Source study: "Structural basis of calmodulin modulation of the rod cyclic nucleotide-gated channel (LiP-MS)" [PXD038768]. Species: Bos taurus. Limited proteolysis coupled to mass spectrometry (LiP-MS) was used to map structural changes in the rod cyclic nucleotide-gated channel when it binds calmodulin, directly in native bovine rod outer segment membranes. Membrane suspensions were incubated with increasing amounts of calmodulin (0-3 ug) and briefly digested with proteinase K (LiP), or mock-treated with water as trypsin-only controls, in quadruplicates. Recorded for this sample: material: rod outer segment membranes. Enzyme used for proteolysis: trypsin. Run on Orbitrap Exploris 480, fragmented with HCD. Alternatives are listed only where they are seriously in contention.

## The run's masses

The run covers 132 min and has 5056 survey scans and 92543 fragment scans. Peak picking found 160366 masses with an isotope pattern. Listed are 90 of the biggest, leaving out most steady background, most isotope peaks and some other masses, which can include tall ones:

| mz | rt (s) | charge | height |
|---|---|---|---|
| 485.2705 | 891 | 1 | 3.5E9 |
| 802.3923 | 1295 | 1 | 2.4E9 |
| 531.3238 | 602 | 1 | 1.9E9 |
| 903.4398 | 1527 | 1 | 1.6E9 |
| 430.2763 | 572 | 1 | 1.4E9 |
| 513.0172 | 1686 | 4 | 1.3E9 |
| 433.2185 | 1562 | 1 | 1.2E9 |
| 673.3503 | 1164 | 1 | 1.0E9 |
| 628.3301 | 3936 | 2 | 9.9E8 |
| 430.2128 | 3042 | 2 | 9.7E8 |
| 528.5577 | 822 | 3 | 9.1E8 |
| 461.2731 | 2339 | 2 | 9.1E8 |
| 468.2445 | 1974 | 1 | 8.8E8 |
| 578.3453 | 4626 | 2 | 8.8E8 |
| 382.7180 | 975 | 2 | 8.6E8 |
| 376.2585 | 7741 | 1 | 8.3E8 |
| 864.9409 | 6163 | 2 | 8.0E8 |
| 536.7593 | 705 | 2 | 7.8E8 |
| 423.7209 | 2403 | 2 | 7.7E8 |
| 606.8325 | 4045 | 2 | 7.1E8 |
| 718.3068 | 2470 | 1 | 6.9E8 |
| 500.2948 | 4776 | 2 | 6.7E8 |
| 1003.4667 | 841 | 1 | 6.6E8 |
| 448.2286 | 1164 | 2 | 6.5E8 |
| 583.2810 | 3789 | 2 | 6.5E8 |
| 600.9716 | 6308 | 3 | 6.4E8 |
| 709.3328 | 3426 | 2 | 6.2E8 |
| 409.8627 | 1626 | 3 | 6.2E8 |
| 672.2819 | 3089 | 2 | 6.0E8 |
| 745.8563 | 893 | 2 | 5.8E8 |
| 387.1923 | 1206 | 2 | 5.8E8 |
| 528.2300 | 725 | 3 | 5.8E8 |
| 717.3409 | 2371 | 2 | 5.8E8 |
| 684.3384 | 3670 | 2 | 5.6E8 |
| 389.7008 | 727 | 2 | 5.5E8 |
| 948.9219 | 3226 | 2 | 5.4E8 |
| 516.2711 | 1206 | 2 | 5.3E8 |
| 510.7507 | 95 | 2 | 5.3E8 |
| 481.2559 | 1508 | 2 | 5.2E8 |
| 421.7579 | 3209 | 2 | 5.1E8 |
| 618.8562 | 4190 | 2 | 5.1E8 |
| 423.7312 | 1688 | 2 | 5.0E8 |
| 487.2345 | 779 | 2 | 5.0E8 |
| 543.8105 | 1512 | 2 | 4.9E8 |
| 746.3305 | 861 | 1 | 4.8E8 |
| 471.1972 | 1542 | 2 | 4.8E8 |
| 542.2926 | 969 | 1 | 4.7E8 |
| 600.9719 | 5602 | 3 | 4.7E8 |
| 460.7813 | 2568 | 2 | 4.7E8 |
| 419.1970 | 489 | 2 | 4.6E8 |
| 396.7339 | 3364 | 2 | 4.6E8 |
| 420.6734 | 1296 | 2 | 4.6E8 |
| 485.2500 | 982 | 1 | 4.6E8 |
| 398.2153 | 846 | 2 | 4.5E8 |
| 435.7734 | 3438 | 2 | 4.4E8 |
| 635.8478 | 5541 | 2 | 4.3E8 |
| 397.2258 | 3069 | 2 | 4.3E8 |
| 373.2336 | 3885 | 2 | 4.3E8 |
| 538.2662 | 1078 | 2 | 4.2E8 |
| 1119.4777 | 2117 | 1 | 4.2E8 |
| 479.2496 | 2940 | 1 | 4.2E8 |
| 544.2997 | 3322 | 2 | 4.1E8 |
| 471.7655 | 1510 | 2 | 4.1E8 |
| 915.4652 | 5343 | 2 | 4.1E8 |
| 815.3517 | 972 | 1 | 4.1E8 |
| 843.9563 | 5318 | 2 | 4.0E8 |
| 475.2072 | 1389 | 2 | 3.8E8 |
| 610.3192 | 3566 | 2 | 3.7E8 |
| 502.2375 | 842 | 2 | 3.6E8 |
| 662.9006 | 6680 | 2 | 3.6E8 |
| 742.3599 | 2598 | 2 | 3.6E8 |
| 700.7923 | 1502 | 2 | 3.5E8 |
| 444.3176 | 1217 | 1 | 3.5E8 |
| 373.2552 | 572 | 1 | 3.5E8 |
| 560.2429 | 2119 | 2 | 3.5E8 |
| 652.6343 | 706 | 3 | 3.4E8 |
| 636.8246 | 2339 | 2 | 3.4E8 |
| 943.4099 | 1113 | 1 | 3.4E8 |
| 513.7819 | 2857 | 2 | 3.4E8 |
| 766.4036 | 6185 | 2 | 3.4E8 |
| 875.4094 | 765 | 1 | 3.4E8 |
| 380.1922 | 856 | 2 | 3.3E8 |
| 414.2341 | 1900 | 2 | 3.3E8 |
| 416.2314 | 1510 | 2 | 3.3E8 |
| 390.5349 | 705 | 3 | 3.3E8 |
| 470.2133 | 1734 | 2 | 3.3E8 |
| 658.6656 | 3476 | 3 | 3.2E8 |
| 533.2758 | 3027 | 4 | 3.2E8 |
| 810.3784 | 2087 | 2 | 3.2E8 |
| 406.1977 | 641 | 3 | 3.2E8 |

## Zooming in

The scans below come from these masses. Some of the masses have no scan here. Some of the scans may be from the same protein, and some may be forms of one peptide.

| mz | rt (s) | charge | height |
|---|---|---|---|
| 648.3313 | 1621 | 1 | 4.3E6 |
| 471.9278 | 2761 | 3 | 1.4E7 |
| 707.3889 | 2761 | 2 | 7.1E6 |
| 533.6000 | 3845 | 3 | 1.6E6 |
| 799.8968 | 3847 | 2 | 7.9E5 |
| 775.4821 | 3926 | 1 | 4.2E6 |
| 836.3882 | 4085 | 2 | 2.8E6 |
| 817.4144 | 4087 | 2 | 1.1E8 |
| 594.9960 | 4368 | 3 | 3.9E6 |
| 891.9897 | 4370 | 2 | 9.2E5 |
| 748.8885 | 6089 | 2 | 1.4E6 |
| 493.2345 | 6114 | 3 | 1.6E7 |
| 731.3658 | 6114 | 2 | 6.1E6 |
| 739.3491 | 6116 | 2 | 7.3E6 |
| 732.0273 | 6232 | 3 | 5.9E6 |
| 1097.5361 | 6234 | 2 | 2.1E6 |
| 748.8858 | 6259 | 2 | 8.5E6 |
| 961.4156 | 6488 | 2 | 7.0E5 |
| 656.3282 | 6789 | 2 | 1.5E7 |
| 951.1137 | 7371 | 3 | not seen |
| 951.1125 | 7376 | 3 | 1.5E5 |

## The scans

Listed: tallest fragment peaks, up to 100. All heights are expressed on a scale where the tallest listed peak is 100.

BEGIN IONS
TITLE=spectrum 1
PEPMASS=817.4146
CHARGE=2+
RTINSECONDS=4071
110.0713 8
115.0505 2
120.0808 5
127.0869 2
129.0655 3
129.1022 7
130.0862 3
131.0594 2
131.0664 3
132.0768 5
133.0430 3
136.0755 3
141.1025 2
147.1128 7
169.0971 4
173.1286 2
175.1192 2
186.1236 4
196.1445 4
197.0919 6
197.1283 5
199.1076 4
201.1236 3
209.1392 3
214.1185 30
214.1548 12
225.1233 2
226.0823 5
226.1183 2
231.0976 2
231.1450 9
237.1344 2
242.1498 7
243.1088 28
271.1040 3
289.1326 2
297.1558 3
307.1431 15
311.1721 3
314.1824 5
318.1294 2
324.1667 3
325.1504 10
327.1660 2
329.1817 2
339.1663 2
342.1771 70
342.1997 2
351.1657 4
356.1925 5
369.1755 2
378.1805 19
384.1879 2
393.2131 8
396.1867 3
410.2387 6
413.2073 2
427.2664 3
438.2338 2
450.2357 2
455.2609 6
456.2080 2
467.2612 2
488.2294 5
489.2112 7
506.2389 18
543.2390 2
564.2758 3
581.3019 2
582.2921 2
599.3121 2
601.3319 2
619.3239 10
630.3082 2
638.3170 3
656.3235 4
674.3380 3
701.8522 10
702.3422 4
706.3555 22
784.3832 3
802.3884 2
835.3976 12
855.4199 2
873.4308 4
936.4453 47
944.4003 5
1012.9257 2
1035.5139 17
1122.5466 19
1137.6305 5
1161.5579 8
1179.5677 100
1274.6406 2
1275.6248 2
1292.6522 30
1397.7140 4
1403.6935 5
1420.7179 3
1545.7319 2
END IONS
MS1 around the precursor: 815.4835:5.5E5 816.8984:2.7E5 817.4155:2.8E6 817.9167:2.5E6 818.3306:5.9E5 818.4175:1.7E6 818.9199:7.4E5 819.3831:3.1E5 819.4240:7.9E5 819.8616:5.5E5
Best match: VNQIGSVTESIQAC(+57.02)K, tentative; VNQIGSVTESLQAC(+57.02)K, tentative
The I/L forms fit the peaks equally well.
From: Alpha-enolase (ENO1, Q9XSJ4) (or a close relative)
Peak labels, assuming the first: [(129.1022, "y1-18"), (130.0862, "y1-17"), (133.0430, "imm C(cam)"), (147.1128, "y1"), (173.1286, "int(VT-28)"), (186.1236, "a2"), (197.0919, "b2-17"), (201.1236, "int(VT)"), (214.1185, "b2"), (214.1548, "int(QI-28)"), (231.0976, "int(TE)"), (242.1498, "int(QI)"), (243.1088, "int(NQ)"), (289.1326, "y2-18"), (307.1431, "y2"), (311.1721, "int(SIQ-18)"), (314.1824, "a3"), (318.1294, "int(TES)"), (324.1667, "b3-18"), (325.1504, "b3-17"), (329.1817, "int(SIQ)"), (342.1771, "b3"), (356.1925, "int(NQI)"), (378.1805, "y3"), (427.2664, "a4"), (438.2338, "b4-17"), (455.2609, "b4"), (488.2294, "y4-18"), (489.2112, "y4-17"), (506.2389, "y4"), (581.3019, "b6-18"), (582.2921, "b6-17"), (599.3121, "b6"), (619.3239, "y5"), (638.3170, "y12-17^2+"), (701.8522, "y13-18^2+"), (702.3422, "y13-17^2+"), (706.3555, "y6"), (835.3976, "y7"), (936.4453, "y8"), (1035.5139, "y9"), (1122.5466, "y10"), (1161.5579, "y11-18"), (1179.5677, "y11"), (1274.6406, "y12-18"), (1275.6248, "y12-17"), (1292.6522, "y12"), (1403.6935, "y13-17"), (1420.7179, "y13")]

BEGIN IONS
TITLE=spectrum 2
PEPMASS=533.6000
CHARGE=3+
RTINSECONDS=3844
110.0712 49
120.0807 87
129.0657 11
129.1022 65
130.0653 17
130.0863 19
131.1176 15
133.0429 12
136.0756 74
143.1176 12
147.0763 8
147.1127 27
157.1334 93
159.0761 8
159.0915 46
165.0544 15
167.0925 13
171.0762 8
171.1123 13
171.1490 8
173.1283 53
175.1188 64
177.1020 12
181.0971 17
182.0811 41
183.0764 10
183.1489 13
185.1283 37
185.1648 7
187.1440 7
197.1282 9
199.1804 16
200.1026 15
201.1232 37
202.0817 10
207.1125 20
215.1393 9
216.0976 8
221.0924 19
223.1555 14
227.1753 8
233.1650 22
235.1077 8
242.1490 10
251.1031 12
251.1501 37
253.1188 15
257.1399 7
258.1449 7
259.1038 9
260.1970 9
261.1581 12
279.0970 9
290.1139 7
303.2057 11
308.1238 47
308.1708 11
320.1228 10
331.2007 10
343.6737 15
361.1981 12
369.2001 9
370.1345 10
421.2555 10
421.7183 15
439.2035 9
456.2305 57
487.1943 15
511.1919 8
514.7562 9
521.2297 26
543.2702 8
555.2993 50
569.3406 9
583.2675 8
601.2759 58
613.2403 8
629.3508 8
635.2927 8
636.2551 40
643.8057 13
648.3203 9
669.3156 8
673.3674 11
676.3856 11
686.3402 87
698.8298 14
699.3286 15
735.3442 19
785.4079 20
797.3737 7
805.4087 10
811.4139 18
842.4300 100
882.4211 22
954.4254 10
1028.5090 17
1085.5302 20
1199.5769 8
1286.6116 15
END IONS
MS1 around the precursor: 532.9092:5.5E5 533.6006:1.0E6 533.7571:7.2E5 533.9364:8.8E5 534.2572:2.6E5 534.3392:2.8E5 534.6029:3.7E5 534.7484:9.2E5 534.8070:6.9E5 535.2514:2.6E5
Best match: LAQSNGWGVMVSH(+57.02)R, fairly confident
From: Alpha-enolase (ENO1, Q9XSJ4) (or a close relative)
Peak labels: [(110.0712, "imm H"), (157.1334, "a2"), (159.0915, "imm W"), (175.1188, "y1"), (185.1283, "b2"), (259.1038, "int(SNG)"), (343.6737, "y5^2+"), (369.2001, "y2"), (421.7183, "y7^2+"), (439.2035, "y3-17"), (456.2305, "y3"), (514.7562, "y8^2+"), (543.2702, "y9^2+"), (555.2993, "y4"), (635.2927, "y11-17^2+"), (643.8057, "y11^2+"), (669.3156, "y5-17"), (686.3402, "y5"), (698.8298, "y12-18^2+"), (699.3286, "y12-17^2+"), (785.4079, "y6"), (842.4300, "y7"), (1028.5090, "y8"), (1085.5302, "y9"), (1199.5769, "y10"), (1286.6116, "y11")]

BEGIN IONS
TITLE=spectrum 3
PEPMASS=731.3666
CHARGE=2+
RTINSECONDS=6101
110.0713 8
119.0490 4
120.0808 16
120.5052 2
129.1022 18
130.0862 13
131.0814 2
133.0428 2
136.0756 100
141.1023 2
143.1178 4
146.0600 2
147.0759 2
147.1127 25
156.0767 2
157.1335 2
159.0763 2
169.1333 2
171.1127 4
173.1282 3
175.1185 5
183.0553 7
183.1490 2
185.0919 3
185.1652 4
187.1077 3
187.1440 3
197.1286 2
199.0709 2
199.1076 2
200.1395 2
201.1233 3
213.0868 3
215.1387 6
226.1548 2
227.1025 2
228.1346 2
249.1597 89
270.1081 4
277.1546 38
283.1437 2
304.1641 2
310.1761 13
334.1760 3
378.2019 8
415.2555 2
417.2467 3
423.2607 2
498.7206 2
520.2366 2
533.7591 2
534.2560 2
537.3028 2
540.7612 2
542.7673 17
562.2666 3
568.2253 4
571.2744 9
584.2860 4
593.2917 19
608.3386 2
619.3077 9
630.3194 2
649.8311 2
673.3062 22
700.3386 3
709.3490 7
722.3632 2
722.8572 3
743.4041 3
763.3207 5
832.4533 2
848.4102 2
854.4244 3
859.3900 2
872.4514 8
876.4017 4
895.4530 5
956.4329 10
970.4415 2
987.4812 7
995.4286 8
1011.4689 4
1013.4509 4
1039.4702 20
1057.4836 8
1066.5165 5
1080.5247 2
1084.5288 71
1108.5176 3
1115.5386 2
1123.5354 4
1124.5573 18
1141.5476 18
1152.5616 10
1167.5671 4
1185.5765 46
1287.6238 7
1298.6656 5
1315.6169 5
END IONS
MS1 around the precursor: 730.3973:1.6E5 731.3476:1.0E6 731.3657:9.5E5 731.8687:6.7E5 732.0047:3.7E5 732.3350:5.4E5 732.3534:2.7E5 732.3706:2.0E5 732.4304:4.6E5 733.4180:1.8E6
Best match: YITPDELANLYK plus a sodium ion in place of a proton (+21.982 Da), site not determined, fairly confident
From: Alpha-enolase (ENO1, Q9XSJ4)
Peak labels: [(129.1022, "y1-18"), (130.0862, "y1-17"), (136.0756, "imm Y"), (147.1127, "y1"), (171.1127, "int(TP-28)"), (185.0919, "int(PD-28)"), (187.1440, "int(IT-28)"), (197.1286, "int(IT-18)"), (199.1076, "int(TP)"), (200.1395, "int(NL-28)"), (213.0868, "int(PD)"), (215.1387, "int(IT)"), (228.1346, "int(NL)"), (249.1597, "a2"), (277.1546, "b2"), (310.1761, "y2"), (378.2019, "b3"), (423.2607, "y3"), (533.7591, "y9-18^2+"), (534.2560, "y9-17^2+"), (537.3028, "y4"), (542.7673, "y9^2+"), (584.2860, "y10-18^2+"), (593.2917, "y10^2+"), (608.3386, "y5"), (649.8311, "y11^2+"), (722.3632, "p-18^2+"), (722.8572, "p-17^2+"), (872.4514, "y7"), (970.4415, "y8-17"), (987.4812, "y8"), (1011.4689, "a9"), (1039.4702, "b9"), (1066.5165, "y9-18"), (1084.5288, "y9"), (1124.5573, "a10"), (1152.5616, "b10"), (1167.5671, "y10-18"), (1185.5765, "y10"), (1287.6238, "a11"), (1298.6656, "y11"), (1315.6169, "b11")]

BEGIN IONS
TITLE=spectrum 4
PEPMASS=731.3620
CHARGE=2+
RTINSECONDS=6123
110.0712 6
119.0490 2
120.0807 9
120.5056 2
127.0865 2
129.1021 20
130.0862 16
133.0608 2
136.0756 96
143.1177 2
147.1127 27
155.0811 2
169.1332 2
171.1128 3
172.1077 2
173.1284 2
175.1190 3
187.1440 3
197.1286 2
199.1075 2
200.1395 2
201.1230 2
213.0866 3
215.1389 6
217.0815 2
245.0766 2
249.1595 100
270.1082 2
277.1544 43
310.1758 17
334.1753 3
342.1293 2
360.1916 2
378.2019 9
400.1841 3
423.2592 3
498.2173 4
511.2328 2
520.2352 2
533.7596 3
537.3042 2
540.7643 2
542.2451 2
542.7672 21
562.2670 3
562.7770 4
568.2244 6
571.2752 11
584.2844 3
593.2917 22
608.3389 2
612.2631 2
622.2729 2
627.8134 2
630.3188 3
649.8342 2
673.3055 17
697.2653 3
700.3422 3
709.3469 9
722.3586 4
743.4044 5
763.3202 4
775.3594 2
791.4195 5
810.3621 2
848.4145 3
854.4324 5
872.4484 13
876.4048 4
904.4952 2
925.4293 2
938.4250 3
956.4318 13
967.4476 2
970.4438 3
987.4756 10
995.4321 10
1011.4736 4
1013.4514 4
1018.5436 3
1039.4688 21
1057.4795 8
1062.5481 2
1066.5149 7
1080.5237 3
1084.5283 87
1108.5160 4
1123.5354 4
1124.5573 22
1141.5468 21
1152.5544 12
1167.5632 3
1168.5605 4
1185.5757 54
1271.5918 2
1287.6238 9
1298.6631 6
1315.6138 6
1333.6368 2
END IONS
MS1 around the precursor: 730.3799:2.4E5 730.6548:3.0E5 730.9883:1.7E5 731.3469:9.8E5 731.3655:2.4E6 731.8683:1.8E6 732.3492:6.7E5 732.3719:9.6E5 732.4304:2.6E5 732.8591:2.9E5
Same precursor as scan 3 and at about the same time. A modification may sit on another residue here, which would move the fragments between the two sites. Recurring here: that scan's y5, y8, y9, y9^2+, y10, y10^2+, y11 and y11^2+.
Best match: YITPDELANLYK plus a sodium ion in place of a proton (+21.982 Da), site not determined, fairly confident
From: Alpha-enolase (ENO1, Q9XSJ4)
Peak labels: [(129.1021, "y1-18"), (130.0862, "y1-17"), (136.0756, "imm Y"), (147.1127, "y1"), (171.1128, "int(TP-28)"), (187.1440, "int(IT-28)"), (197.1286, "int(IT-18)"), (199.1075, "int(TP)"), (215.1389, "int(IT)"), (249.1595, "a2"), (277.1544, "b2"), (310.1758, "y2"), (360.1916, "b3-18"), (378.2019, "b3"), (423.2592, "y3"), (533.7596, "y9-18^2+"), (537.3042, "y4"), (542.7672, "y9^2+"), (584.2844, "y10-18^2+"), (593.2917, "y10^2+"), (608.3389, "y5"), (612.2631, "b5"), (649.8342, "y11^2+"), (722.3586, "p-18^2+"), (925.4293, "b8"), (970.4438, "y8-17"), (987.4756, "y8"), (1011.4736, "a9"), (1039.4688, "b9"), (1066.5149, "y9-18"), (1084.5283, "y9"), (1124.5573, "a10"), (1152.5544, "b10"), (1167.5632, "y10-18"), (1168.5605, "y10-18 isotope"), (1185.5757, "y10"), (1287.6238, "a11"), (1298.6631, "y11"), (1315.6138, "b11")]

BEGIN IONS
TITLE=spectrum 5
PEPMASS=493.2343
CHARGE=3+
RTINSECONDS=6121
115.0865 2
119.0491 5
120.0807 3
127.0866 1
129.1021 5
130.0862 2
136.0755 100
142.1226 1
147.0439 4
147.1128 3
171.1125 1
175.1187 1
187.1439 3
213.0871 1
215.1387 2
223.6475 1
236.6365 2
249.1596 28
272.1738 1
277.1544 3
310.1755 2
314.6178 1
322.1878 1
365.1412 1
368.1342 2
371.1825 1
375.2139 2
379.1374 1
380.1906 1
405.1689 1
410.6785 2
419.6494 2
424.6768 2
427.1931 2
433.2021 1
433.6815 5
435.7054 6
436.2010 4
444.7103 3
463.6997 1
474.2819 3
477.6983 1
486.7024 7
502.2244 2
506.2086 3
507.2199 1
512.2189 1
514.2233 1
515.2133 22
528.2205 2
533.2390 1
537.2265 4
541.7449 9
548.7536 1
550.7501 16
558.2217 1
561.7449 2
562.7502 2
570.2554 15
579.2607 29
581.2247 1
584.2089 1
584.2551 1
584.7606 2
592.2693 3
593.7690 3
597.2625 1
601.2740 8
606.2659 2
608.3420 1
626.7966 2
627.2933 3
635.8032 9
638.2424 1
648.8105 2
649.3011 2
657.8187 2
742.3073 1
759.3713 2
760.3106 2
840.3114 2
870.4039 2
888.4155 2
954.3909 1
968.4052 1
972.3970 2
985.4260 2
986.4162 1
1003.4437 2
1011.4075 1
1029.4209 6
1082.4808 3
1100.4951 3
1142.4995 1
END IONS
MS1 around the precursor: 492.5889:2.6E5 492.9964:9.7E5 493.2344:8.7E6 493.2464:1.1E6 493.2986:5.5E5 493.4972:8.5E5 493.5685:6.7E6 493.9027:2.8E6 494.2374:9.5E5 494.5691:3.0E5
Best match: no confident match

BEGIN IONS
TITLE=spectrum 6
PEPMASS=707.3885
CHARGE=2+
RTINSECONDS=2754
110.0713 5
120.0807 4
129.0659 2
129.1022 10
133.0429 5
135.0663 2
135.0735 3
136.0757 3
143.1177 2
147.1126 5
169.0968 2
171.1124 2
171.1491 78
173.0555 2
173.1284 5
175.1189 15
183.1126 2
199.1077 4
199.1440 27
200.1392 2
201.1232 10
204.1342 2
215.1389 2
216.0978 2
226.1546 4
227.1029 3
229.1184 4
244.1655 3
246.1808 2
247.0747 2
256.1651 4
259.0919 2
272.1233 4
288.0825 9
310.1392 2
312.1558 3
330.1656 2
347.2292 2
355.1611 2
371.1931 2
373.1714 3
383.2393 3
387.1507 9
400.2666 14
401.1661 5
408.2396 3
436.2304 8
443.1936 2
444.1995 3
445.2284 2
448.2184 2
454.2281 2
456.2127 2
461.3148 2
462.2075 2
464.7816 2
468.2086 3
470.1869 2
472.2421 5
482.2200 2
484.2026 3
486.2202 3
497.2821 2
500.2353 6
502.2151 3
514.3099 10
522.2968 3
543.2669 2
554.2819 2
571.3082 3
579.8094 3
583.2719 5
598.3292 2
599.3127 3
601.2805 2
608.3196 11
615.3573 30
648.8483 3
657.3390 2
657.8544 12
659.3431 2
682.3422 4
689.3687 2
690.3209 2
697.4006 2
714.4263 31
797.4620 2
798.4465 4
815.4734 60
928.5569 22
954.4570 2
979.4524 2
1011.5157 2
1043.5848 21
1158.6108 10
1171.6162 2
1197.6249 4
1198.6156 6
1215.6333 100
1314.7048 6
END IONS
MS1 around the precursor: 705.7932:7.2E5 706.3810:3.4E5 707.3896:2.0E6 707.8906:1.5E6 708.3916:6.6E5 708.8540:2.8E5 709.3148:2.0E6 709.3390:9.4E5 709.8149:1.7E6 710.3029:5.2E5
Best match: VVGDDLTVTNPKR, confident
From: Alpha-enolase (ENO1, Q9XSJ4)
Peak labels: [(171.1491, "a2"), (173.0555, "int(GD)"), (173.1284, "int(TV-28)"), (175.1189, "y1"), (183.1126, "int(TV-18)"), (199.1440, "b2"), (201.1232, "int(TV)"), (215.1389, "int(LT)"), (216.0978, "int(TN)"), (226.1546, "int(PK)"), (229.1184, "int(DL)"), (256.1651, "b3"), (272.1233, "int(VGD)"), (288.0825, "int(GDD)"), (312.1558, "int(DLT-18)"), (330.1656, "int(DLT)"), (371.1931, "b4"), (383.2393, "y3-17"), (387.1507, "int(VGDD)"), (400.2666, "y3"), (401.1661, "int(GDDL)"), (408.2396, "y7^2+"), (464.7816, "y8^2+"), (468.2086, "b5-18"), (486.2202, "b5"), (497.2821, "y4-17"), (514.3099, "y4"), (522.2968, "y9^2+"), (579.8094, "y10^2+"), (598.3292, "y5-17"), (608.3196, "y11^2+"), (615.3573, "y5"), (648.8483, "y12-18^2+"), (657.8544, "y12^2+"), (682.3422, "b7-18"), (697.4006, "y6-17"), (714.4263, "y6"), (797.4620, "y7-18"), (798.4465, "y7-17"), (815.4734, "y7"), (928.5569, "y8"), (1043.5848, "y9"), (1158.6108, "y10"), (1197.6249, "y11-18"), (1198.6156, "y11-17"), (1215.6333, "y11"), (1314.7048, "y12")]

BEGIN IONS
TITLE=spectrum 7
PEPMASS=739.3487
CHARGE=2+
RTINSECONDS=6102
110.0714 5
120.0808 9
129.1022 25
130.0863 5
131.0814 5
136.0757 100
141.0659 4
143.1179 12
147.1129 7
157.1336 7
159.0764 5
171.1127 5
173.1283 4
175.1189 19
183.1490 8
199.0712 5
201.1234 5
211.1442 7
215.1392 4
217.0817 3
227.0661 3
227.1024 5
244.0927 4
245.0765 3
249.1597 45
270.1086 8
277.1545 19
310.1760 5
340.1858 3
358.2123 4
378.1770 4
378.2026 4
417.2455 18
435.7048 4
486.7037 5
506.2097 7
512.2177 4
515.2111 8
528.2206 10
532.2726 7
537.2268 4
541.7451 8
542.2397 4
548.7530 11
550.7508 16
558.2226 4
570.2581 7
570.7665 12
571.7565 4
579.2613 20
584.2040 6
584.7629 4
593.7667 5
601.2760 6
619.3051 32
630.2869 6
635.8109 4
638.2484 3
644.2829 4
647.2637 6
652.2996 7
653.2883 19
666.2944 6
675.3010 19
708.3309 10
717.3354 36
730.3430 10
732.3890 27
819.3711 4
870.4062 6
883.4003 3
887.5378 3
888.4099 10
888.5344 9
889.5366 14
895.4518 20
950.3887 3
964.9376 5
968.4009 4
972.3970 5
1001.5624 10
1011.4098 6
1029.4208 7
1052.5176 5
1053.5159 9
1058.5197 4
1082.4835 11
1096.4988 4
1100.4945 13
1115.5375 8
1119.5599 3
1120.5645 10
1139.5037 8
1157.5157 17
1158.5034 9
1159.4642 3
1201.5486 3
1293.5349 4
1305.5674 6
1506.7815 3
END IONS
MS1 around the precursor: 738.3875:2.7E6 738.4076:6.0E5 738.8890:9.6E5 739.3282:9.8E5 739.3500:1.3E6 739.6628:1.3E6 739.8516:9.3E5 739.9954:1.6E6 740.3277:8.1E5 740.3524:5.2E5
Best match: YITPDELANLYK plus a calcium ion in place of two protons (+37.947 Da), site not determined, tentative
From: Alpha-enolase (ENO1, Q9XSJ4), if the peptide is right
Peak labels: [(129.1022, "y1-18"), (130.0863, "y1-17"), (136.0757, "imm Y"), (147.1129, "y1"), (249.1597, "a2"), (277.1545, "b2"), (310.1760, "y2"), (378.2026, "b3"), (435.7048, "y7-18^2+"), (541.7451, "y9-18^2+"), (542.2397, "y9-17^2+"), (550.7508, "y9^2+"), (601.2760, "y10^2+"), (730.3430, "p-18^2+"), (870.4062, "y7-18"), (888.4099, "y7"), (1082.4835, "y9-18"), (1100.4945, "y9"), (1201.5486, "y10")]

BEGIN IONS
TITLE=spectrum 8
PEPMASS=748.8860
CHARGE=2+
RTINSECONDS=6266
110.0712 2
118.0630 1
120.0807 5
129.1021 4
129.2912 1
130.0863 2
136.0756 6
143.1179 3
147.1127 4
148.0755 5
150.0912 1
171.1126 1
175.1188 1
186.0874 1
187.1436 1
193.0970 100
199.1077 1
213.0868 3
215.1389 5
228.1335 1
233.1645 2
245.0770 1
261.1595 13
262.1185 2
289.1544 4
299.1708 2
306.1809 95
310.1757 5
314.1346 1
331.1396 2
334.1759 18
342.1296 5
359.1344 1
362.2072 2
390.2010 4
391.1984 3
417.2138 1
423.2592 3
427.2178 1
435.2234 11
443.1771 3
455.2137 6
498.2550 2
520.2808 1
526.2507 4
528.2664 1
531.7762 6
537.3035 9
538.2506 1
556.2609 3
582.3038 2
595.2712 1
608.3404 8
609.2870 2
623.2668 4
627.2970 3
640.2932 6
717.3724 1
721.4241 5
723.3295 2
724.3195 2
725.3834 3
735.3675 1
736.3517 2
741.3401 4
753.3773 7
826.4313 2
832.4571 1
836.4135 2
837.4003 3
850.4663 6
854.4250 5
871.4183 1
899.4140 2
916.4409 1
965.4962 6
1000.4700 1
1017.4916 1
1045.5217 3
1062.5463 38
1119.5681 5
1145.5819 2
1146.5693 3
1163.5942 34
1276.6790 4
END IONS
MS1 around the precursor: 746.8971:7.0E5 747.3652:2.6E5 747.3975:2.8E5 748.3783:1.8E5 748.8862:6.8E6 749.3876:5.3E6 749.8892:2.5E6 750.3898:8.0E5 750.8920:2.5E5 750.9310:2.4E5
Against scan 3, the neutral mass is about 35.04 Da heavier. Recurring here: scan 3's y1, y2, y3, y4 and y5.
Best match: (+57.02)-YITPDELANLYK, leaning
From: Alpha-enolase (ENO1, Q9XSJ4), if the peptide is right
Peak labels: [(129.1021, "y1-18"), (130.0863, "y1-17"), (136.0756, "imm Y"), (147.1127, "y1"), (171.1126, "int(TP-28)"), (186.0874, "int(AN)"), (187.1436, "int(IT-28)"), (193.0970, "a1"), (199.1077, "int(TP)"), (213.0868, "int(PD)"), (215.1389, "int(IT)"), (228.1335, "int(NL)"), (245.0770, "int(DE)"), (299.1708, "int(LAN)"), (306.1809, "a2"), (310.1757, "y2"), (314.1346, "int(TPD)"), (334.1759, "b2"), (342.1296, "int(PDE)"), (391.1984, "int(NLY)"), (417.2138, "b3-18"), (423.2592, "y3"), (427.2178, "int(ITPD)"), (435.2234, "b3"), (443.1771, "int(TPDE)"), (455.2137, "int(PDEL)"), (520.2808, "y4-17"), (526.2507, "int(PDELA)"), (531.7762, "y9^2+"), (537.3035, "y4"), (582.3038, "y10^2+"), (608.3404, "y5"), (640.2932, "int(PDELAN)"), (721.4241, "y6"), (832.4571, "y7-18"), (850.4663, "y7"), (871.4183, "b7-18"), (965.4962, "y8"), (1045.5217, "y9-17"), (1062.5463, "y9"), (1145.5819, "y10-18"), (1146.5693, "y10-17"), (1163.5942, "y10"), (1276.6790, "y11")]

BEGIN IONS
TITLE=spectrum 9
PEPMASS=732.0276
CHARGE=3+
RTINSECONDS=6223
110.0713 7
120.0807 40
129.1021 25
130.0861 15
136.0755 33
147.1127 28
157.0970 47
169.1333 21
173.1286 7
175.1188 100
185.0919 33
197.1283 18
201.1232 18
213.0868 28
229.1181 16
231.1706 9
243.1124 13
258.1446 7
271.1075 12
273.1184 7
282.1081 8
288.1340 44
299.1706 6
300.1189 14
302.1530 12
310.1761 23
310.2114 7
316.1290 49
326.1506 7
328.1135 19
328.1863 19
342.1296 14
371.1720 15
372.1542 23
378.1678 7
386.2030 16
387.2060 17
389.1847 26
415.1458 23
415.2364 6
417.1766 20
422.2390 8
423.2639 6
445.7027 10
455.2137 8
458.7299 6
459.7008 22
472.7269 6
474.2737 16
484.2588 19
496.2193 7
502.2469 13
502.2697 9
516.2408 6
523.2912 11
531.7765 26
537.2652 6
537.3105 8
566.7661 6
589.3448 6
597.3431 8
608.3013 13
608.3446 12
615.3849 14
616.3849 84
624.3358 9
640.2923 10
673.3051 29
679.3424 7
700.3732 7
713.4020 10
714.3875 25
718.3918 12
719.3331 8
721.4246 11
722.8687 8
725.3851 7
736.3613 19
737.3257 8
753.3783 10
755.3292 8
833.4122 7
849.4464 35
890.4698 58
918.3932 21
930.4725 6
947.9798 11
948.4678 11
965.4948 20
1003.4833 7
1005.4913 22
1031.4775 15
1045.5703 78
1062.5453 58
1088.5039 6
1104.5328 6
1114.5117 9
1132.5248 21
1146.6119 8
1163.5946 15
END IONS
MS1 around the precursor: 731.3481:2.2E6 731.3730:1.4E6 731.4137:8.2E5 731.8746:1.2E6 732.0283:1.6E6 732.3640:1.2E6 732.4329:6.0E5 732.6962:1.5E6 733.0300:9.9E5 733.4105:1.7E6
Relative to scan 3, the neutral mass is about 732.34 Da heavier. Shared peaks include that scan's y1, y2, y3 and y5.
Best match: SPDDPSRYITPDELANLYK, confident
From: Alpha-enolase (ENO1, Q9XSJ4)
Peak labels: [(129.1021, "y1-18"), (130.0861, "y1-17"), (136.0755, "imm Y"), (147.1127, "y1"), (157.0970, "a2"), (185.0919, "b2"), (282.1081, "b3-18"), (299.1706, "int(LAN)"), (300.1189, "b3"), (310.1761, "y2"), (328.1135, "int(PDD)"), (342.1296, "int(PDE)"), (378.1678, "b7^2+"), (415.1458, "b4"), (423.2639, "y3"), (455.2137, "int(PDEL)"), (459.7008, "b8^2+"), (516.2408, "b9^2+"), (531.7765, "y9^2+"), (566.7661, "b10^2+"), (608.3446, "y5"), (640.2923, "int(PDELAN)"), (718.3918, "int(PSRYIT)"), (721.4246, "y6"), (737.3257, "b13^2+"), (755.3292, "b7"), (890.4698, "y15^2+"), (918.3932, "b8"), (947.9798, "y16^2+"), (948.4678, "y8-17"), (965.4948, "y8"), (1003.4833, "a9"), (1005.4913, "y17^2+"), (1031.4775, "b9"), (1062.5453, "y9"), (1104.5328, "a10"), (1114.5117, "b10-18"), (1132.5248, "b10"), (1163.5946, "y10")]

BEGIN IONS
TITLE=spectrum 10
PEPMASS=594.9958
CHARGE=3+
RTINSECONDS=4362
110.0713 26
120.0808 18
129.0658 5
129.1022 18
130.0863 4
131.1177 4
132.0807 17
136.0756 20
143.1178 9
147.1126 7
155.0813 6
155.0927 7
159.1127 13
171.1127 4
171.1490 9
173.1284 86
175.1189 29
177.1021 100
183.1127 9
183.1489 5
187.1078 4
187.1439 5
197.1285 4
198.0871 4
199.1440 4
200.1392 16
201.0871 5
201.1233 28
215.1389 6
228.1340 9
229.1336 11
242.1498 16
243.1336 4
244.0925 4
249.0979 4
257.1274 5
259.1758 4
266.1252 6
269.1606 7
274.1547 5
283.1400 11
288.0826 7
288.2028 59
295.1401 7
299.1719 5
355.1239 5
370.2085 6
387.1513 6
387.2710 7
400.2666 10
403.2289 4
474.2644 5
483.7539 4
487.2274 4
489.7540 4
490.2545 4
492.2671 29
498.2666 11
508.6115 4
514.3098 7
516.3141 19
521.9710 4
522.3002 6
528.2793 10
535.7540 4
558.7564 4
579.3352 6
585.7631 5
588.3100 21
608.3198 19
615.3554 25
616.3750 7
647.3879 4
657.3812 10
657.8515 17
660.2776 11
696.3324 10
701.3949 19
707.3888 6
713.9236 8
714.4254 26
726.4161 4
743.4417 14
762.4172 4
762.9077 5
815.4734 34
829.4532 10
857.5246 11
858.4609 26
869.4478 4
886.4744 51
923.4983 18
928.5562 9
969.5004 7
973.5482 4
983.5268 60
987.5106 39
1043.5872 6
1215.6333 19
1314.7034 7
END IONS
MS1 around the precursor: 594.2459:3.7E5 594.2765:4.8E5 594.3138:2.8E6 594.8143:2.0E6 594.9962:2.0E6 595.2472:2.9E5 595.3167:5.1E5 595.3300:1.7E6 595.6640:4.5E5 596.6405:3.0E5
Against scan 6, the neutral mass is about 369.20 Da heavier. Recurring here: that scan's y7, y8, y9, y9^2+, y11, y11^2+, y12 and y12^2+.
Best match: AGIQVVGDDLTVTNPKR, confident
From: Alpha-enolase (ENO1, Q9XSJ4)
Peak labels: [(129.0658, "b2"), (175.1189, "y1"), (242.1498, "b3"), (370.2085, "b4"), (400.2666, "y3"), (514.3098, "y4"), (522.3002, "y9^2+"), (608.3198, "y11^2+"), (615.3554, "y5"), (657.8515, "y12^2+"), (707.3888, "y13^2+"), (714.4254, "y6"), (762.4172, "y14-18^2+"), (762.9077, "y14-17^2+"), (815.4734, "y7"), (928.5562, "y8"), (1043.5872, "y9"), (1215.6333, "y11"), (1314.7034, "y12")]

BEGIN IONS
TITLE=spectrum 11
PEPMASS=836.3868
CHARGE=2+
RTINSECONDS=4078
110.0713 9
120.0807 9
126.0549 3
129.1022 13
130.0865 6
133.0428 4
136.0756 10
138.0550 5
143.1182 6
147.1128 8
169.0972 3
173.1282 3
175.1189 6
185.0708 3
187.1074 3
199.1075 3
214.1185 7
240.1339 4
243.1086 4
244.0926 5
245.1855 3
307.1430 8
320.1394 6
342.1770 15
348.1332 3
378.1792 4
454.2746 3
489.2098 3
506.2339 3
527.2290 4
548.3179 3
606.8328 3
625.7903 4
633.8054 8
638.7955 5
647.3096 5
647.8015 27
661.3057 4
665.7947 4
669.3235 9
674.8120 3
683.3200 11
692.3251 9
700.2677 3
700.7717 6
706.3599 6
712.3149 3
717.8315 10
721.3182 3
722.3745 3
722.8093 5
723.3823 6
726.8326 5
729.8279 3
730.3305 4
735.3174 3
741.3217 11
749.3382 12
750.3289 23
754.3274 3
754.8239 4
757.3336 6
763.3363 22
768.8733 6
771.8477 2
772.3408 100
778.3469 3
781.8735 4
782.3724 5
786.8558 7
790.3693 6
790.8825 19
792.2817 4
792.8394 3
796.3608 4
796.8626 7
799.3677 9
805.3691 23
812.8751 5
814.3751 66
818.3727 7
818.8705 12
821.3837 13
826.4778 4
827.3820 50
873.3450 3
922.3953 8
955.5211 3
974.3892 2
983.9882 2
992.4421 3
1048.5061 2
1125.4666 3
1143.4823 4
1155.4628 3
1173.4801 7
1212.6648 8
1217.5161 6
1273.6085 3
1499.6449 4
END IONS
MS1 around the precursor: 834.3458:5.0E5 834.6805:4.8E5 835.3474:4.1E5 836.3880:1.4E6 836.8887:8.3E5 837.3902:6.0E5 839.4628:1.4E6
Best match: VNQIGSVTESIQAC(+57.02)K, carrying a calcium ion in place of two protons (+37.947 Da) at an undetermined site, doubtful; VNQIGSVTESLQAC(+57.02)K and a calcium ion in place of two protons (+37.947 Da), position not fixed by the fragments, doubtful
The I/L forms fit the peaks equally well.
From: Alpha-enolase (ENO1, Q9XSJ4) (or a close relative), if the peptide is right
Peak labels, assuming the first: [(129.1022, "y1-18"), (130.0865, "y1-17"), (133.0428, "imm C(cam)"), (147.1128, "y1"), (214.1185, "b2"), (307.1430, "y2"), (342.1770, "b3"), (378.1792, "y3"), (489.2098, "y4-17"), (506.2339, "y4"), (665.7947, "y12^2+"), (706.3599, "y6"), (721.3182, "y13-17^2+"), (729.8279, "y13^2+"), (730.3305, "y13^2+ isotope"), (778.3469, "y14-17^2+"), (786.8558, "y14^2+"), (827.3820, "p-18^2+"), (873.3450, "y7"), (974.3892, "y8"), (1143.4823, "y10-17"), (1217.5161, "y11")]

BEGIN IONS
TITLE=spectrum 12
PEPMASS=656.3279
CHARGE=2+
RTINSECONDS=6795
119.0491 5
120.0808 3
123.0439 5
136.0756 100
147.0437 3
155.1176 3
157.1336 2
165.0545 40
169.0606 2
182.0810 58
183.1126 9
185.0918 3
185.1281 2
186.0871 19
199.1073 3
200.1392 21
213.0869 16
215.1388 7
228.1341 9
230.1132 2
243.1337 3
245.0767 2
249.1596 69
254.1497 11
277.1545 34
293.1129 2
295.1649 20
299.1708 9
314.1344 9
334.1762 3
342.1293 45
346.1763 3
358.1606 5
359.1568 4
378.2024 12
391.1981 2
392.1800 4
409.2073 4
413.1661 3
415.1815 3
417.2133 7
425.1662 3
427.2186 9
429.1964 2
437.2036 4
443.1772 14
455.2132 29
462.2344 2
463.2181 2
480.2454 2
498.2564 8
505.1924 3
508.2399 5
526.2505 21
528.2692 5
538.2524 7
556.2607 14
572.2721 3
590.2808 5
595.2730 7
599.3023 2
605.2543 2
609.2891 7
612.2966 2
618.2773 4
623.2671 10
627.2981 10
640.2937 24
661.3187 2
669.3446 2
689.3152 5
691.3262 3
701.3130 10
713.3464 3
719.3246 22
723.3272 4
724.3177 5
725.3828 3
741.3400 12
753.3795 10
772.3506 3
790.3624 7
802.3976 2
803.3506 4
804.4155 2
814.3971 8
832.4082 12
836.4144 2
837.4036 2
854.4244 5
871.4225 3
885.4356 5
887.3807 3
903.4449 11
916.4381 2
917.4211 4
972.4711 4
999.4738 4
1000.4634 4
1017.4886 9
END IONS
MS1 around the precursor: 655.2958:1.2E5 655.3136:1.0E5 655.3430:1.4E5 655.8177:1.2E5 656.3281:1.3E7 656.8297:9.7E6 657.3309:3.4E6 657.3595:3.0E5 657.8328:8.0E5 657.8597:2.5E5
Relative to scan 4, this peptide measures about 150.07 Da lighter. The peaks in common include scan 4's b2 and b3. Moved by the same mass: that scan's y8 to 837.4036 (y7 here).
Best match: YITPDELANLY, confident
From: Alpha-enolase (ENO1, Q9XSJ4)
Peak labels: [(136.0756, "imm Y"), (157.1336, "int(LA-28)"), (182.0810, "y1"), (185.0918, "int(PD-28)"), (185.1281, "int(LA)"), (186.0871, "int(AN)"), (199.1073, "int(TP)"), (200.1392, "int(NL-28)"), (213.0869, "int(PD)"), (215.1388, "int(IT)"), (228.1341, "int(NL)"), (243.1337, "int(EL)"), (245.0767, "int(DE)"), (249.1596, "a2"), (277.1545, "b2"), (295.1649, "y2"), (299.1708, "int(LAN)"), (314.1344, "int(TPD)"), (342.1293, "int(PDE)"), (358.1606, "int(DEL)"), (378.2024, "b3"), (391.1981, "y3-18"), (392.1800, "y3-17"), (409.2073, "y3"), (427.2186, "int(ITPD)"), (429.1964, "int(DELA)"), (443.1772, "int(TPDE)"), (455.2132, "int(PDEL)"), (462.2344, "y4-18"), (463.2181, "y4-17"), (480.2454, "y4"), (526.2505, "int(PDELA)"), (572.2721, "b5-18"), (590.2808, "b5"), (640.2937, "int(PDELAN)"), (691.3262, "a6"), (701.3130, "b6-18"), (719.3246, "b6"), (804.4155, "a7"), (814.3971, "b7-18"), (832.4082, "b7"), (837.4036, "y7"), (885.4356, "b8-18"), (903.4449, "b8"), (916.4381, "y8-18"), (917.4211, "y8-17"), (999.4738, "b9-18"), (1000.4634, "b9-17"), (1017.4886, "b9")]

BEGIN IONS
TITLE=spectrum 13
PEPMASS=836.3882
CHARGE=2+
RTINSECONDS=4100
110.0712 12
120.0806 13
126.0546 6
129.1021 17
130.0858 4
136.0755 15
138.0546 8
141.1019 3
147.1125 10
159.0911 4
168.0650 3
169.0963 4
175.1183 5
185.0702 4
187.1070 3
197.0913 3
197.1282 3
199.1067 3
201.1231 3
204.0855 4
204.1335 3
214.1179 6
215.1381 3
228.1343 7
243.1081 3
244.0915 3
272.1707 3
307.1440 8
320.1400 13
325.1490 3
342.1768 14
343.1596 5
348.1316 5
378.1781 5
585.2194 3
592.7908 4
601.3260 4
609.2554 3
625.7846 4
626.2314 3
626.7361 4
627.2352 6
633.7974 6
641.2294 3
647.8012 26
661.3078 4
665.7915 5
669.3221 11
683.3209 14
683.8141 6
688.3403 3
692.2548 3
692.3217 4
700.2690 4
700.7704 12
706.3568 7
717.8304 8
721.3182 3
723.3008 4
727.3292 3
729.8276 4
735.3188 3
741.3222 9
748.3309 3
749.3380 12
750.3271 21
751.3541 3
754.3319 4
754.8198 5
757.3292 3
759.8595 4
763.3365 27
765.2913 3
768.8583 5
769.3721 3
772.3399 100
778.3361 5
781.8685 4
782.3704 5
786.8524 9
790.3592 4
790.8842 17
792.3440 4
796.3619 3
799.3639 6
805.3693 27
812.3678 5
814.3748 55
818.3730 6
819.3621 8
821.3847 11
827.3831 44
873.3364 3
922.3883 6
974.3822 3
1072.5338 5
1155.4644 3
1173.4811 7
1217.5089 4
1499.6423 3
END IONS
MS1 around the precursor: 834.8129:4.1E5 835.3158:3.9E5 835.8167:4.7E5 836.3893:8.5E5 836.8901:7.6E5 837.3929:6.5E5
Best match: VNQIGSVTESIQAC(+57.02)K, carrying a calcium ion in place of two protons (+37.947 Da) at an undetermined site, tentative; VNQIGSVTESLQAC(+57.02)K, carrying a calcium ion in place of two protons (+37.947 Da) at an undetermined site, tentative
The I/L forms fit the peaks equally well.
From: Alpha-enolase (ENO1, Q9XSJ4) (or a close relative)
Peak labels, assuming the first: [(129.1021, "y1-18"), (130.0858, "y1-17"), (147.1125, "y1"), (197.0913, "b2-17"), (214.1179, "b2"), (307.1440, "y2"), (325.1490, "b3-17"), (342.1768, "b3"), (378.1781, "y3"), (609.2554, "y11^2+"), (665.7915, "y12^2+"), (688.3403, "y6-18"), (706.3568, "y6"), (721.3182, "y13-17^2+"), (729.8276, "y13^2+"), (778.3361, "y14-17^2+"), (786.8524, "y14^2+"), (827.3831, "p-18^2+"), (873.3364, "y7"), (974.3822, "y8"), (1217.5089, "y11")]

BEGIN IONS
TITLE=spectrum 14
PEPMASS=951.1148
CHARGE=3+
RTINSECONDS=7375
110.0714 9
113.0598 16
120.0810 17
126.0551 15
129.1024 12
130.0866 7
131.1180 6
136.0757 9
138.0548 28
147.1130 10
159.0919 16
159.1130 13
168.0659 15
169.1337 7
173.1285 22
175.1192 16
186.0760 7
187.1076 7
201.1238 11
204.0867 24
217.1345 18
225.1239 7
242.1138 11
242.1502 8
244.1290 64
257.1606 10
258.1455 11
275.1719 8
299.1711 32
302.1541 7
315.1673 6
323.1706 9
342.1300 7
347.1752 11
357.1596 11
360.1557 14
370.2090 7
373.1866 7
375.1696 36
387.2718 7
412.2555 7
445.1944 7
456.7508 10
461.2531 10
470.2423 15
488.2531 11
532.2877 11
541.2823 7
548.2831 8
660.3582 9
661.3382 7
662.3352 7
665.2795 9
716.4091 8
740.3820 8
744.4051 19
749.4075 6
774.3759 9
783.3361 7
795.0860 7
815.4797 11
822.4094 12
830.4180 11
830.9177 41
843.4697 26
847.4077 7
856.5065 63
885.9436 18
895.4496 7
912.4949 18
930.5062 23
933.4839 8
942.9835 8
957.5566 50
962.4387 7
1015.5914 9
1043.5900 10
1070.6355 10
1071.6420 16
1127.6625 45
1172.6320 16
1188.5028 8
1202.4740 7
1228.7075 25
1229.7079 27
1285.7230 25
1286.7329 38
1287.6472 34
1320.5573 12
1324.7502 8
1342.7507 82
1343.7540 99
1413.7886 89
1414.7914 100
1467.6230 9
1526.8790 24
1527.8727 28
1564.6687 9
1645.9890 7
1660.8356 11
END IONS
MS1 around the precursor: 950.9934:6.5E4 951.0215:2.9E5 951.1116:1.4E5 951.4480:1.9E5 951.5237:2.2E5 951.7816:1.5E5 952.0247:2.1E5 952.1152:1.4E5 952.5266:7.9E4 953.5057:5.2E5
Best match: IRDYPVVSIEDPFDQDDWEAWQK, confident
From: Alpha-enolase (ENO1, Q9XSJ4)
Peak labels: [(120.0810, "imm F"), (129.1024, "y1-18"), (130.0866, "y1-17"), (136.0757, "imm Y"), (147.1130, "y1"), (159.0919, "imm W"), (257.1606, "y2-18"), (258.1455, "y2-17"), (275.1719, "y2"), (323.1706, "b5^2+"), (456.7508, "b8-18^2+"), (461.2531, "y3"), (532.2877, "y4"), (548.2831, "b4"), (661.3382, "y5"), (716.4091, "a6"), (744.4051, "b6"), (815.4797, "a7"), (843.4697, "b7"), (847.4077, "y6"), (912.4949, "b8-18"), (930.5062, "b8"), (962.4387, "y7"), (1015.5914, "a9"), (1043.5900, "b9"), (1172.6320, "b10"), (1188.5028, "y9-17"), (1287.6472, "b11"), (1320.5573, "y10"), (1467.6230, "y11"), (1564.6687, "y12")]

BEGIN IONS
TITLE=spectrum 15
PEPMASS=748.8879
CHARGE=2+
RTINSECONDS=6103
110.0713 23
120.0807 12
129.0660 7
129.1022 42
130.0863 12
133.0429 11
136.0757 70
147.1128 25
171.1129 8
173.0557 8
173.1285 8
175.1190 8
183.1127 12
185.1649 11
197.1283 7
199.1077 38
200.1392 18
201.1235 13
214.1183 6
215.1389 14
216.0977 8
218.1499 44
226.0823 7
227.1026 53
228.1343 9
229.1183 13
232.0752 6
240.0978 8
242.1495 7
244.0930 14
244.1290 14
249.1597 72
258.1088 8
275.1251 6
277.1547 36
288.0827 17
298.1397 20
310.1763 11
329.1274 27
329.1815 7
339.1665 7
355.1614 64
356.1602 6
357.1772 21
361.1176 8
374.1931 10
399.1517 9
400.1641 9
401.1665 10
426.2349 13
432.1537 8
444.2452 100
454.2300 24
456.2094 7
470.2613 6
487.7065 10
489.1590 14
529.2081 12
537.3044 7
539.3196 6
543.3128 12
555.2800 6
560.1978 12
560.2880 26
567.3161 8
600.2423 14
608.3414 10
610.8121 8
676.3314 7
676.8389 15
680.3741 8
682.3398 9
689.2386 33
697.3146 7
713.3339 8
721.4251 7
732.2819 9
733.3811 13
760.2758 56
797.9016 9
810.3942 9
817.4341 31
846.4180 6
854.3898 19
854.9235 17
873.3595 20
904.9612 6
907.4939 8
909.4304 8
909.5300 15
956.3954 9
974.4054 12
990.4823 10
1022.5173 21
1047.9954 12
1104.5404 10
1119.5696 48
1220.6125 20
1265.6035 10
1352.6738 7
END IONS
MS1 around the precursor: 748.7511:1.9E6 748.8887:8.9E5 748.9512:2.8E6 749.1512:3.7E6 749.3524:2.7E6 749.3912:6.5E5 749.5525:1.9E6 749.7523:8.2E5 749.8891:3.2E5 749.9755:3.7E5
Relative to scan 3, the neutral mass is about 35.04 Da heavier. The peaks in common include scan 3's b2, y1, y2, y4 and y5. Shifted by that mass, divided by the ion's charge: that scan's y7 to 907.4939, y8 to 1022.5173, y9 to 1119.5696, y9^2+ to 560.2880, y10 to 1220.6125.
Best match: YITPDE(+57.02)LANLYK, leaning; YITPD(+57.02)ELANLYK, doubtful
The site of the modification is ambiguous.
From: Alpha-enolase (ENO1, Q9XSJ4), if the peptide is right
Peak labels, assuming the first: [(129.1022, "y1-18"), (130.0863, "y1-17"), (136.0757, "imm Y"), (147.1128, "y1"), (249.1597, "a2"), (277.1547, "b2"), (310.1763, "y2"), (399.1517, "int(PDE(+57.02))"), (537.3044, "y4"), (560.2880, "y9^2+"), (608.3414, "y5"), (610.8121, "y10^2+"), (697.3146, "int(PDE(+57.02)LAN)"), (721.4251, "y6"), (907.4939, "y7"), (1022.5173, "y8"), (1119.5696, "y9"), (1220.6125, "y10")]

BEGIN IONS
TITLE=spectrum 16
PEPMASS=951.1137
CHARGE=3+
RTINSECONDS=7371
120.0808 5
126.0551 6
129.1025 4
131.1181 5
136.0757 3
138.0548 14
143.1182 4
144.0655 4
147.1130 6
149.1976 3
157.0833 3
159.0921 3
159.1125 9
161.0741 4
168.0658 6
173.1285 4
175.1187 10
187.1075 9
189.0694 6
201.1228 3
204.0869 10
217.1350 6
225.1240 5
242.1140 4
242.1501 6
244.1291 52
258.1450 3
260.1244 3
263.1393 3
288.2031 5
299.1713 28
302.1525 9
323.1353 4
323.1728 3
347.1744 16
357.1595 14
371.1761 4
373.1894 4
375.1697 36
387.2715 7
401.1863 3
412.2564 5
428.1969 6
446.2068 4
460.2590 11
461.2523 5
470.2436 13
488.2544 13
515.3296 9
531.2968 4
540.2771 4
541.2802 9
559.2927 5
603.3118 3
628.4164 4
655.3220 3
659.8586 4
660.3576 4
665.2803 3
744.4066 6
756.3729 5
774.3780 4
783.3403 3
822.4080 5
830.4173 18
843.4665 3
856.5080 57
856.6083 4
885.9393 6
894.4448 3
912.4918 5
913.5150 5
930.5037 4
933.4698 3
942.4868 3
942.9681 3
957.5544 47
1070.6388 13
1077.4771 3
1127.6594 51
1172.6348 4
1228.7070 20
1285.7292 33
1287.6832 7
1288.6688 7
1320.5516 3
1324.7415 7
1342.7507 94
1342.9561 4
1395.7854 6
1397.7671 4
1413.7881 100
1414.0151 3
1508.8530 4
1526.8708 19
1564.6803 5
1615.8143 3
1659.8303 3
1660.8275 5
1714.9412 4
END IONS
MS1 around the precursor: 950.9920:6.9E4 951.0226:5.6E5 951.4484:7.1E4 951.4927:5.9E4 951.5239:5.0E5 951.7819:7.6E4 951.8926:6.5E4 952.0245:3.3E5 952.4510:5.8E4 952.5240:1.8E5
Same precursor as scan 14 and at about the same time. The peaks in common include scan 14's b6, b7, b8, b10, y1, y3, y10 and y12.
Best match: IRDYPVVSIEDPFDQDDWEAWQK, fairly confident
From: Alpha-enolase (ENO1, Q9XSJ4)
Peak labels: [(120.0808, "imm F"), (129.1025, "y1-18"), (136.0757, "imm Y"), (147.1130, "y1"), (159.0921, "imm W"), (258.1450, "y2-17"), (323.1728, "b5^2+"), (461.2523, "y3"), (744.4066, "b6"), (843.4665, "b7"), (912.4918, "b8-18"), (930.5037, "b8"), (1077.4771, "y8"), (1172.6348, "b10"), (1320.5516, "y10"), (1564.6803, "y12")]

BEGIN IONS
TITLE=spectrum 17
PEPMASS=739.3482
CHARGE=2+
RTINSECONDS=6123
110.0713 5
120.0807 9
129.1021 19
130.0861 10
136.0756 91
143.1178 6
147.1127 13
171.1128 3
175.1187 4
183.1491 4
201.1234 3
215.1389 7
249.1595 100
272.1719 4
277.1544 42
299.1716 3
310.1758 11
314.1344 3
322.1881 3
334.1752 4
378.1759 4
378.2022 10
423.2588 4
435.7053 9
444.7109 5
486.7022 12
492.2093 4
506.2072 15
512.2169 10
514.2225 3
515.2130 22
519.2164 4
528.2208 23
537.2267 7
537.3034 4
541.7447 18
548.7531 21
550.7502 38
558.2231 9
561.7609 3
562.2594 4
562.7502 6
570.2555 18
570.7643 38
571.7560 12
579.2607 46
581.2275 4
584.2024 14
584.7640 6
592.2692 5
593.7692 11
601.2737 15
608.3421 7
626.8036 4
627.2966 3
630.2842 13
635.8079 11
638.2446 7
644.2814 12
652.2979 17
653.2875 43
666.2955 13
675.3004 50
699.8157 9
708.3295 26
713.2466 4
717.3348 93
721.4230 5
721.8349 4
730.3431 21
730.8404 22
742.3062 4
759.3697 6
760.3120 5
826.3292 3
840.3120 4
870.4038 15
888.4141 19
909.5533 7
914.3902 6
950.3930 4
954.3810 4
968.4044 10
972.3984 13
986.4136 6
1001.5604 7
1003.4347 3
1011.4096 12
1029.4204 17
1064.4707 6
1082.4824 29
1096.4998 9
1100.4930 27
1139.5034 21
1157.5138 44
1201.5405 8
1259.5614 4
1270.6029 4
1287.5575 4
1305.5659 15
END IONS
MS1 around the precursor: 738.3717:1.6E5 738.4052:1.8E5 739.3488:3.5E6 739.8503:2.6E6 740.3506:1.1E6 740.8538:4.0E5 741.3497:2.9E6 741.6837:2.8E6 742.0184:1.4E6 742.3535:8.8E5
Compared with scan 3, this peptide measures about 15.96 Da heavier. The peaks in common include scan 3's b2, b3, y1, y2, y3, y4 and y5. Moved by the same mass, divided by the ion's charge: scan 3's y7 to 888.4141, y8 to 1003.4347, y9 to 1100.4930, y9^2+ to 550.7502, y10 to 1201.5405.
Best match: YITPDELANLYK plus a calcium ion in place of two protons (+37.947 Da), site not determined, fairly confident
From: Alpha-enolase (ENO1, Q9XSJ4)
Peak labels: [(129.1021, "y1-18"), (130.0861, "y1-17"), (136.0756, "imm Y"), (147.1127, "y1"), (249.1595, "a2"), (277.1544, "b2"), (299.1716, "int(LAN)"), (310.1758, "y2"), (314.1344, "int(TPD)"), (378.2022, "b3"), (423.2588, "y3"), (435.7053, "y7-18^2+"), (444.7109, "y7^2+"), (537.3034, "y4"), (541.7447, "y9-18^2+"), (550.7502, "y9^2+"), (592.2692, "y10-18^2+"), (601.2737, "y10^2+"), (608.3421, "y5"), (721.4230, "y6"), (730.3431, "p-18^2+"), (730.8404, "p-17^2+"), (870.4038, "y7-18"), (888.4141, "y7"), (986.4136, "y8-17"), (1003.4347, "y8"), (1082.4824, "y9-18"), (1100.4930, "y9"), (1201.5405, "y10")]

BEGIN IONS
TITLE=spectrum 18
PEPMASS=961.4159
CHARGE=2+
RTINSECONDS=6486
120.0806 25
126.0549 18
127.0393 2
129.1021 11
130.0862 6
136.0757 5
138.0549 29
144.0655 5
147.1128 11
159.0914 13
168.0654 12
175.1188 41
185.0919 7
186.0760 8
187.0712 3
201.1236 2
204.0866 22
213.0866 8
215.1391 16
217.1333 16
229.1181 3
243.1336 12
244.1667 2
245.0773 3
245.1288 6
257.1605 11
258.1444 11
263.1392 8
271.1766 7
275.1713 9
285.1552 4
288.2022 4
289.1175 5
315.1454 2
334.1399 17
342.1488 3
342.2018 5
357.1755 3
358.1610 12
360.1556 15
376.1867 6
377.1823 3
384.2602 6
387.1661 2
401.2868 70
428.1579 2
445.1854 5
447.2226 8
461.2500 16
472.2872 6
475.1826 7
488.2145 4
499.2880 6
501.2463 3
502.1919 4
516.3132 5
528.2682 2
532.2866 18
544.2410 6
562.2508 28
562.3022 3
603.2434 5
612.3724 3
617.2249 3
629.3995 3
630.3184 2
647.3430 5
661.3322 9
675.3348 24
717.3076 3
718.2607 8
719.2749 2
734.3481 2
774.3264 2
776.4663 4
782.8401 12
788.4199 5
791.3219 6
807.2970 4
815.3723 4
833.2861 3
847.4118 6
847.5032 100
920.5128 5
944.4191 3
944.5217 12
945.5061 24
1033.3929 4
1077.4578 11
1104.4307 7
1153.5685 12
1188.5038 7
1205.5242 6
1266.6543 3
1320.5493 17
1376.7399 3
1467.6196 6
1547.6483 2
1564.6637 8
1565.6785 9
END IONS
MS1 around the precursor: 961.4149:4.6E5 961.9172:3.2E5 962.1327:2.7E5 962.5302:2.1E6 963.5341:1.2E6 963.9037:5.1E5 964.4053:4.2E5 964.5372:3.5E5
Compared with scan 16, this peptide measures about 929.50 Da lighter. Recurring here: scan 16's y1, y3, y8, y10 and y12. Shifted by that mass: scan 16's b10 to 243.1336 (b2 here).
Best match: IEDPFDQDDWEAWQK, confident
From: Alpha-enolase (ENO1, Q9XSJ4)
Peak labels: [(120.0806, "imm F"), (129.1021, "y1-18"), (130.0862, "y1-17"), (147.1128, "y1"), (159.0914, "imm W"), (215.1391, "a2"), (243.1336, "b2"), (257.1605, "y2-18"), (258.1444, "y2-17"), (275.1713, "y2"), (358.1610, "b3"), (360.1556, "int(DPF)"), (387.1661, "int(WEA)"), (461.2500, "y3"), (475.1826, "int(DPFD)"), (488.2145, "int(PFDQ)"), (502.1919, "int(DWEA)"), (532.2866, "y4"), (603.2434, "int(PFDQD)"), (661.3322, "y5"), (717.3076, "b6"), (774.3264, "y12-17^2+"), (782.8401, "y12^2+"), (847.4118, "y6"), (944.4191, "y7-18"), (1077.4578, "y8"), (1188.5038, "y9-17"), (1205.5242, "y9"), (1320.5493, "y10"), (1467.6196, "y11"), (1547.6483, "y12-17"), (1564.6637, "y12"), (1565.6785, "y12 isotope")]

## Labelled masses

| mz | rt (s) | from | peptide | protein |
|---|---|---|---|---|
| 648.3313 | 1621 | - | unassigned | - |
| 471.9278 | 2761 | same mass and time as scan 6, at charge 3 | VVGDDLTVTNPKR | ENO1 |
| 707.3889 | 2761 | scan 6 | VVGDDLTVTNPKR | ENO1 |
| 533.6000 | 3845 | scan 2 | LAQSNGWGVMVSH(+57.02)R | ENO1 (or a close relative) |
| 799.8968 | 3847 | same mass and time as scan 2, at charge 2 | LAQSNGWGVMVSH(+57.02)R | ENO1 (or a close relative) |
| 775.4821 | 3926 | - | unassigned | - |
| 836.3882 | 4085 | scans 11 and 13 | VNQIGSVTESIQAC(+57.02)K plus a calcium ion in place of two protons (+37.947 Da), site not determined (I or L uncertain) | ENO1 (or a close relative) |
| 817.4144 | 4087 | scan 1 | VNQIGSVTESIQAC(+57.02)K (I or L uncertain) | ENO1 (or a close relative) |
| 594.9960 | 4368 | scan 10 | AGIQVVGDDLTVTNPKR | ENO1 |
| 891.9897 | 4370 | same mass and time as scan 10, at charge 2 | AGIQVVGDDLTVTNPKR | ENO1 |
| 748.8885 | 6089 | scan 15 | YITPDE(+57.02)LANLYK (uncertain) | ENO1, if the peptide is right |
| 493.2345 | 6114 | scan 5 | unassigned | - |
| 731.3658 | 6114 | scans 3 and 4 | YITPDELANLYK with a sodium ion in place of a proton (+21.982 Da); the site is not settled | ENO1 |
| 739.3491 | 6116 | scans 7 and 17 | YITPDELANLYK + a calcium ion in place of two protons (+37.947 Da) (site open) | ENO1 |
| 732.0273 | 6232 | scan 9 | SPDDPSRYITPDELANLYK | ENO1 |
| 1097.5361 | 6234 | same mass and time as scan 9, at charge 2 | SPDDPSRYITPDELANLYK | ENO1 |
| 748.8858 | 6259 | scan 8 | (+57.02)-YITPDELANLYK (uncertain) | ENO1, if the peptide is right |
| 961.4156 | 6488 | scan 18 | IEDPFDQDDWEAWQK | ENO1 |
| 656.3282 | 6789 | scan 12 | YITPDELANLY | ENO1 |
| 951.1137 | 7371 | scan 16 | IRDYPVVSIEDPFDQDDWEAWQK | ENO1 |
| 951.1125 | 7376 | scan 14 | IRDYPVVSIEDPFDQDDWEAWQK | ENO1 |

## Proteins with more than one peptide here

- Scans 1, 2, 3, 4, 6, 9, 10, 12, 13, 14, 16, 17 and 18: 9 peptides of Alpha-enolase (ENO1, Q9XSJ4). These scans cover residues 263-281, 284-306, 311-327 and 344-372 of its 434 residues. 2 of the peptides could also come from a close relative. Scans 7, 8, 11 and 15 may belong here too.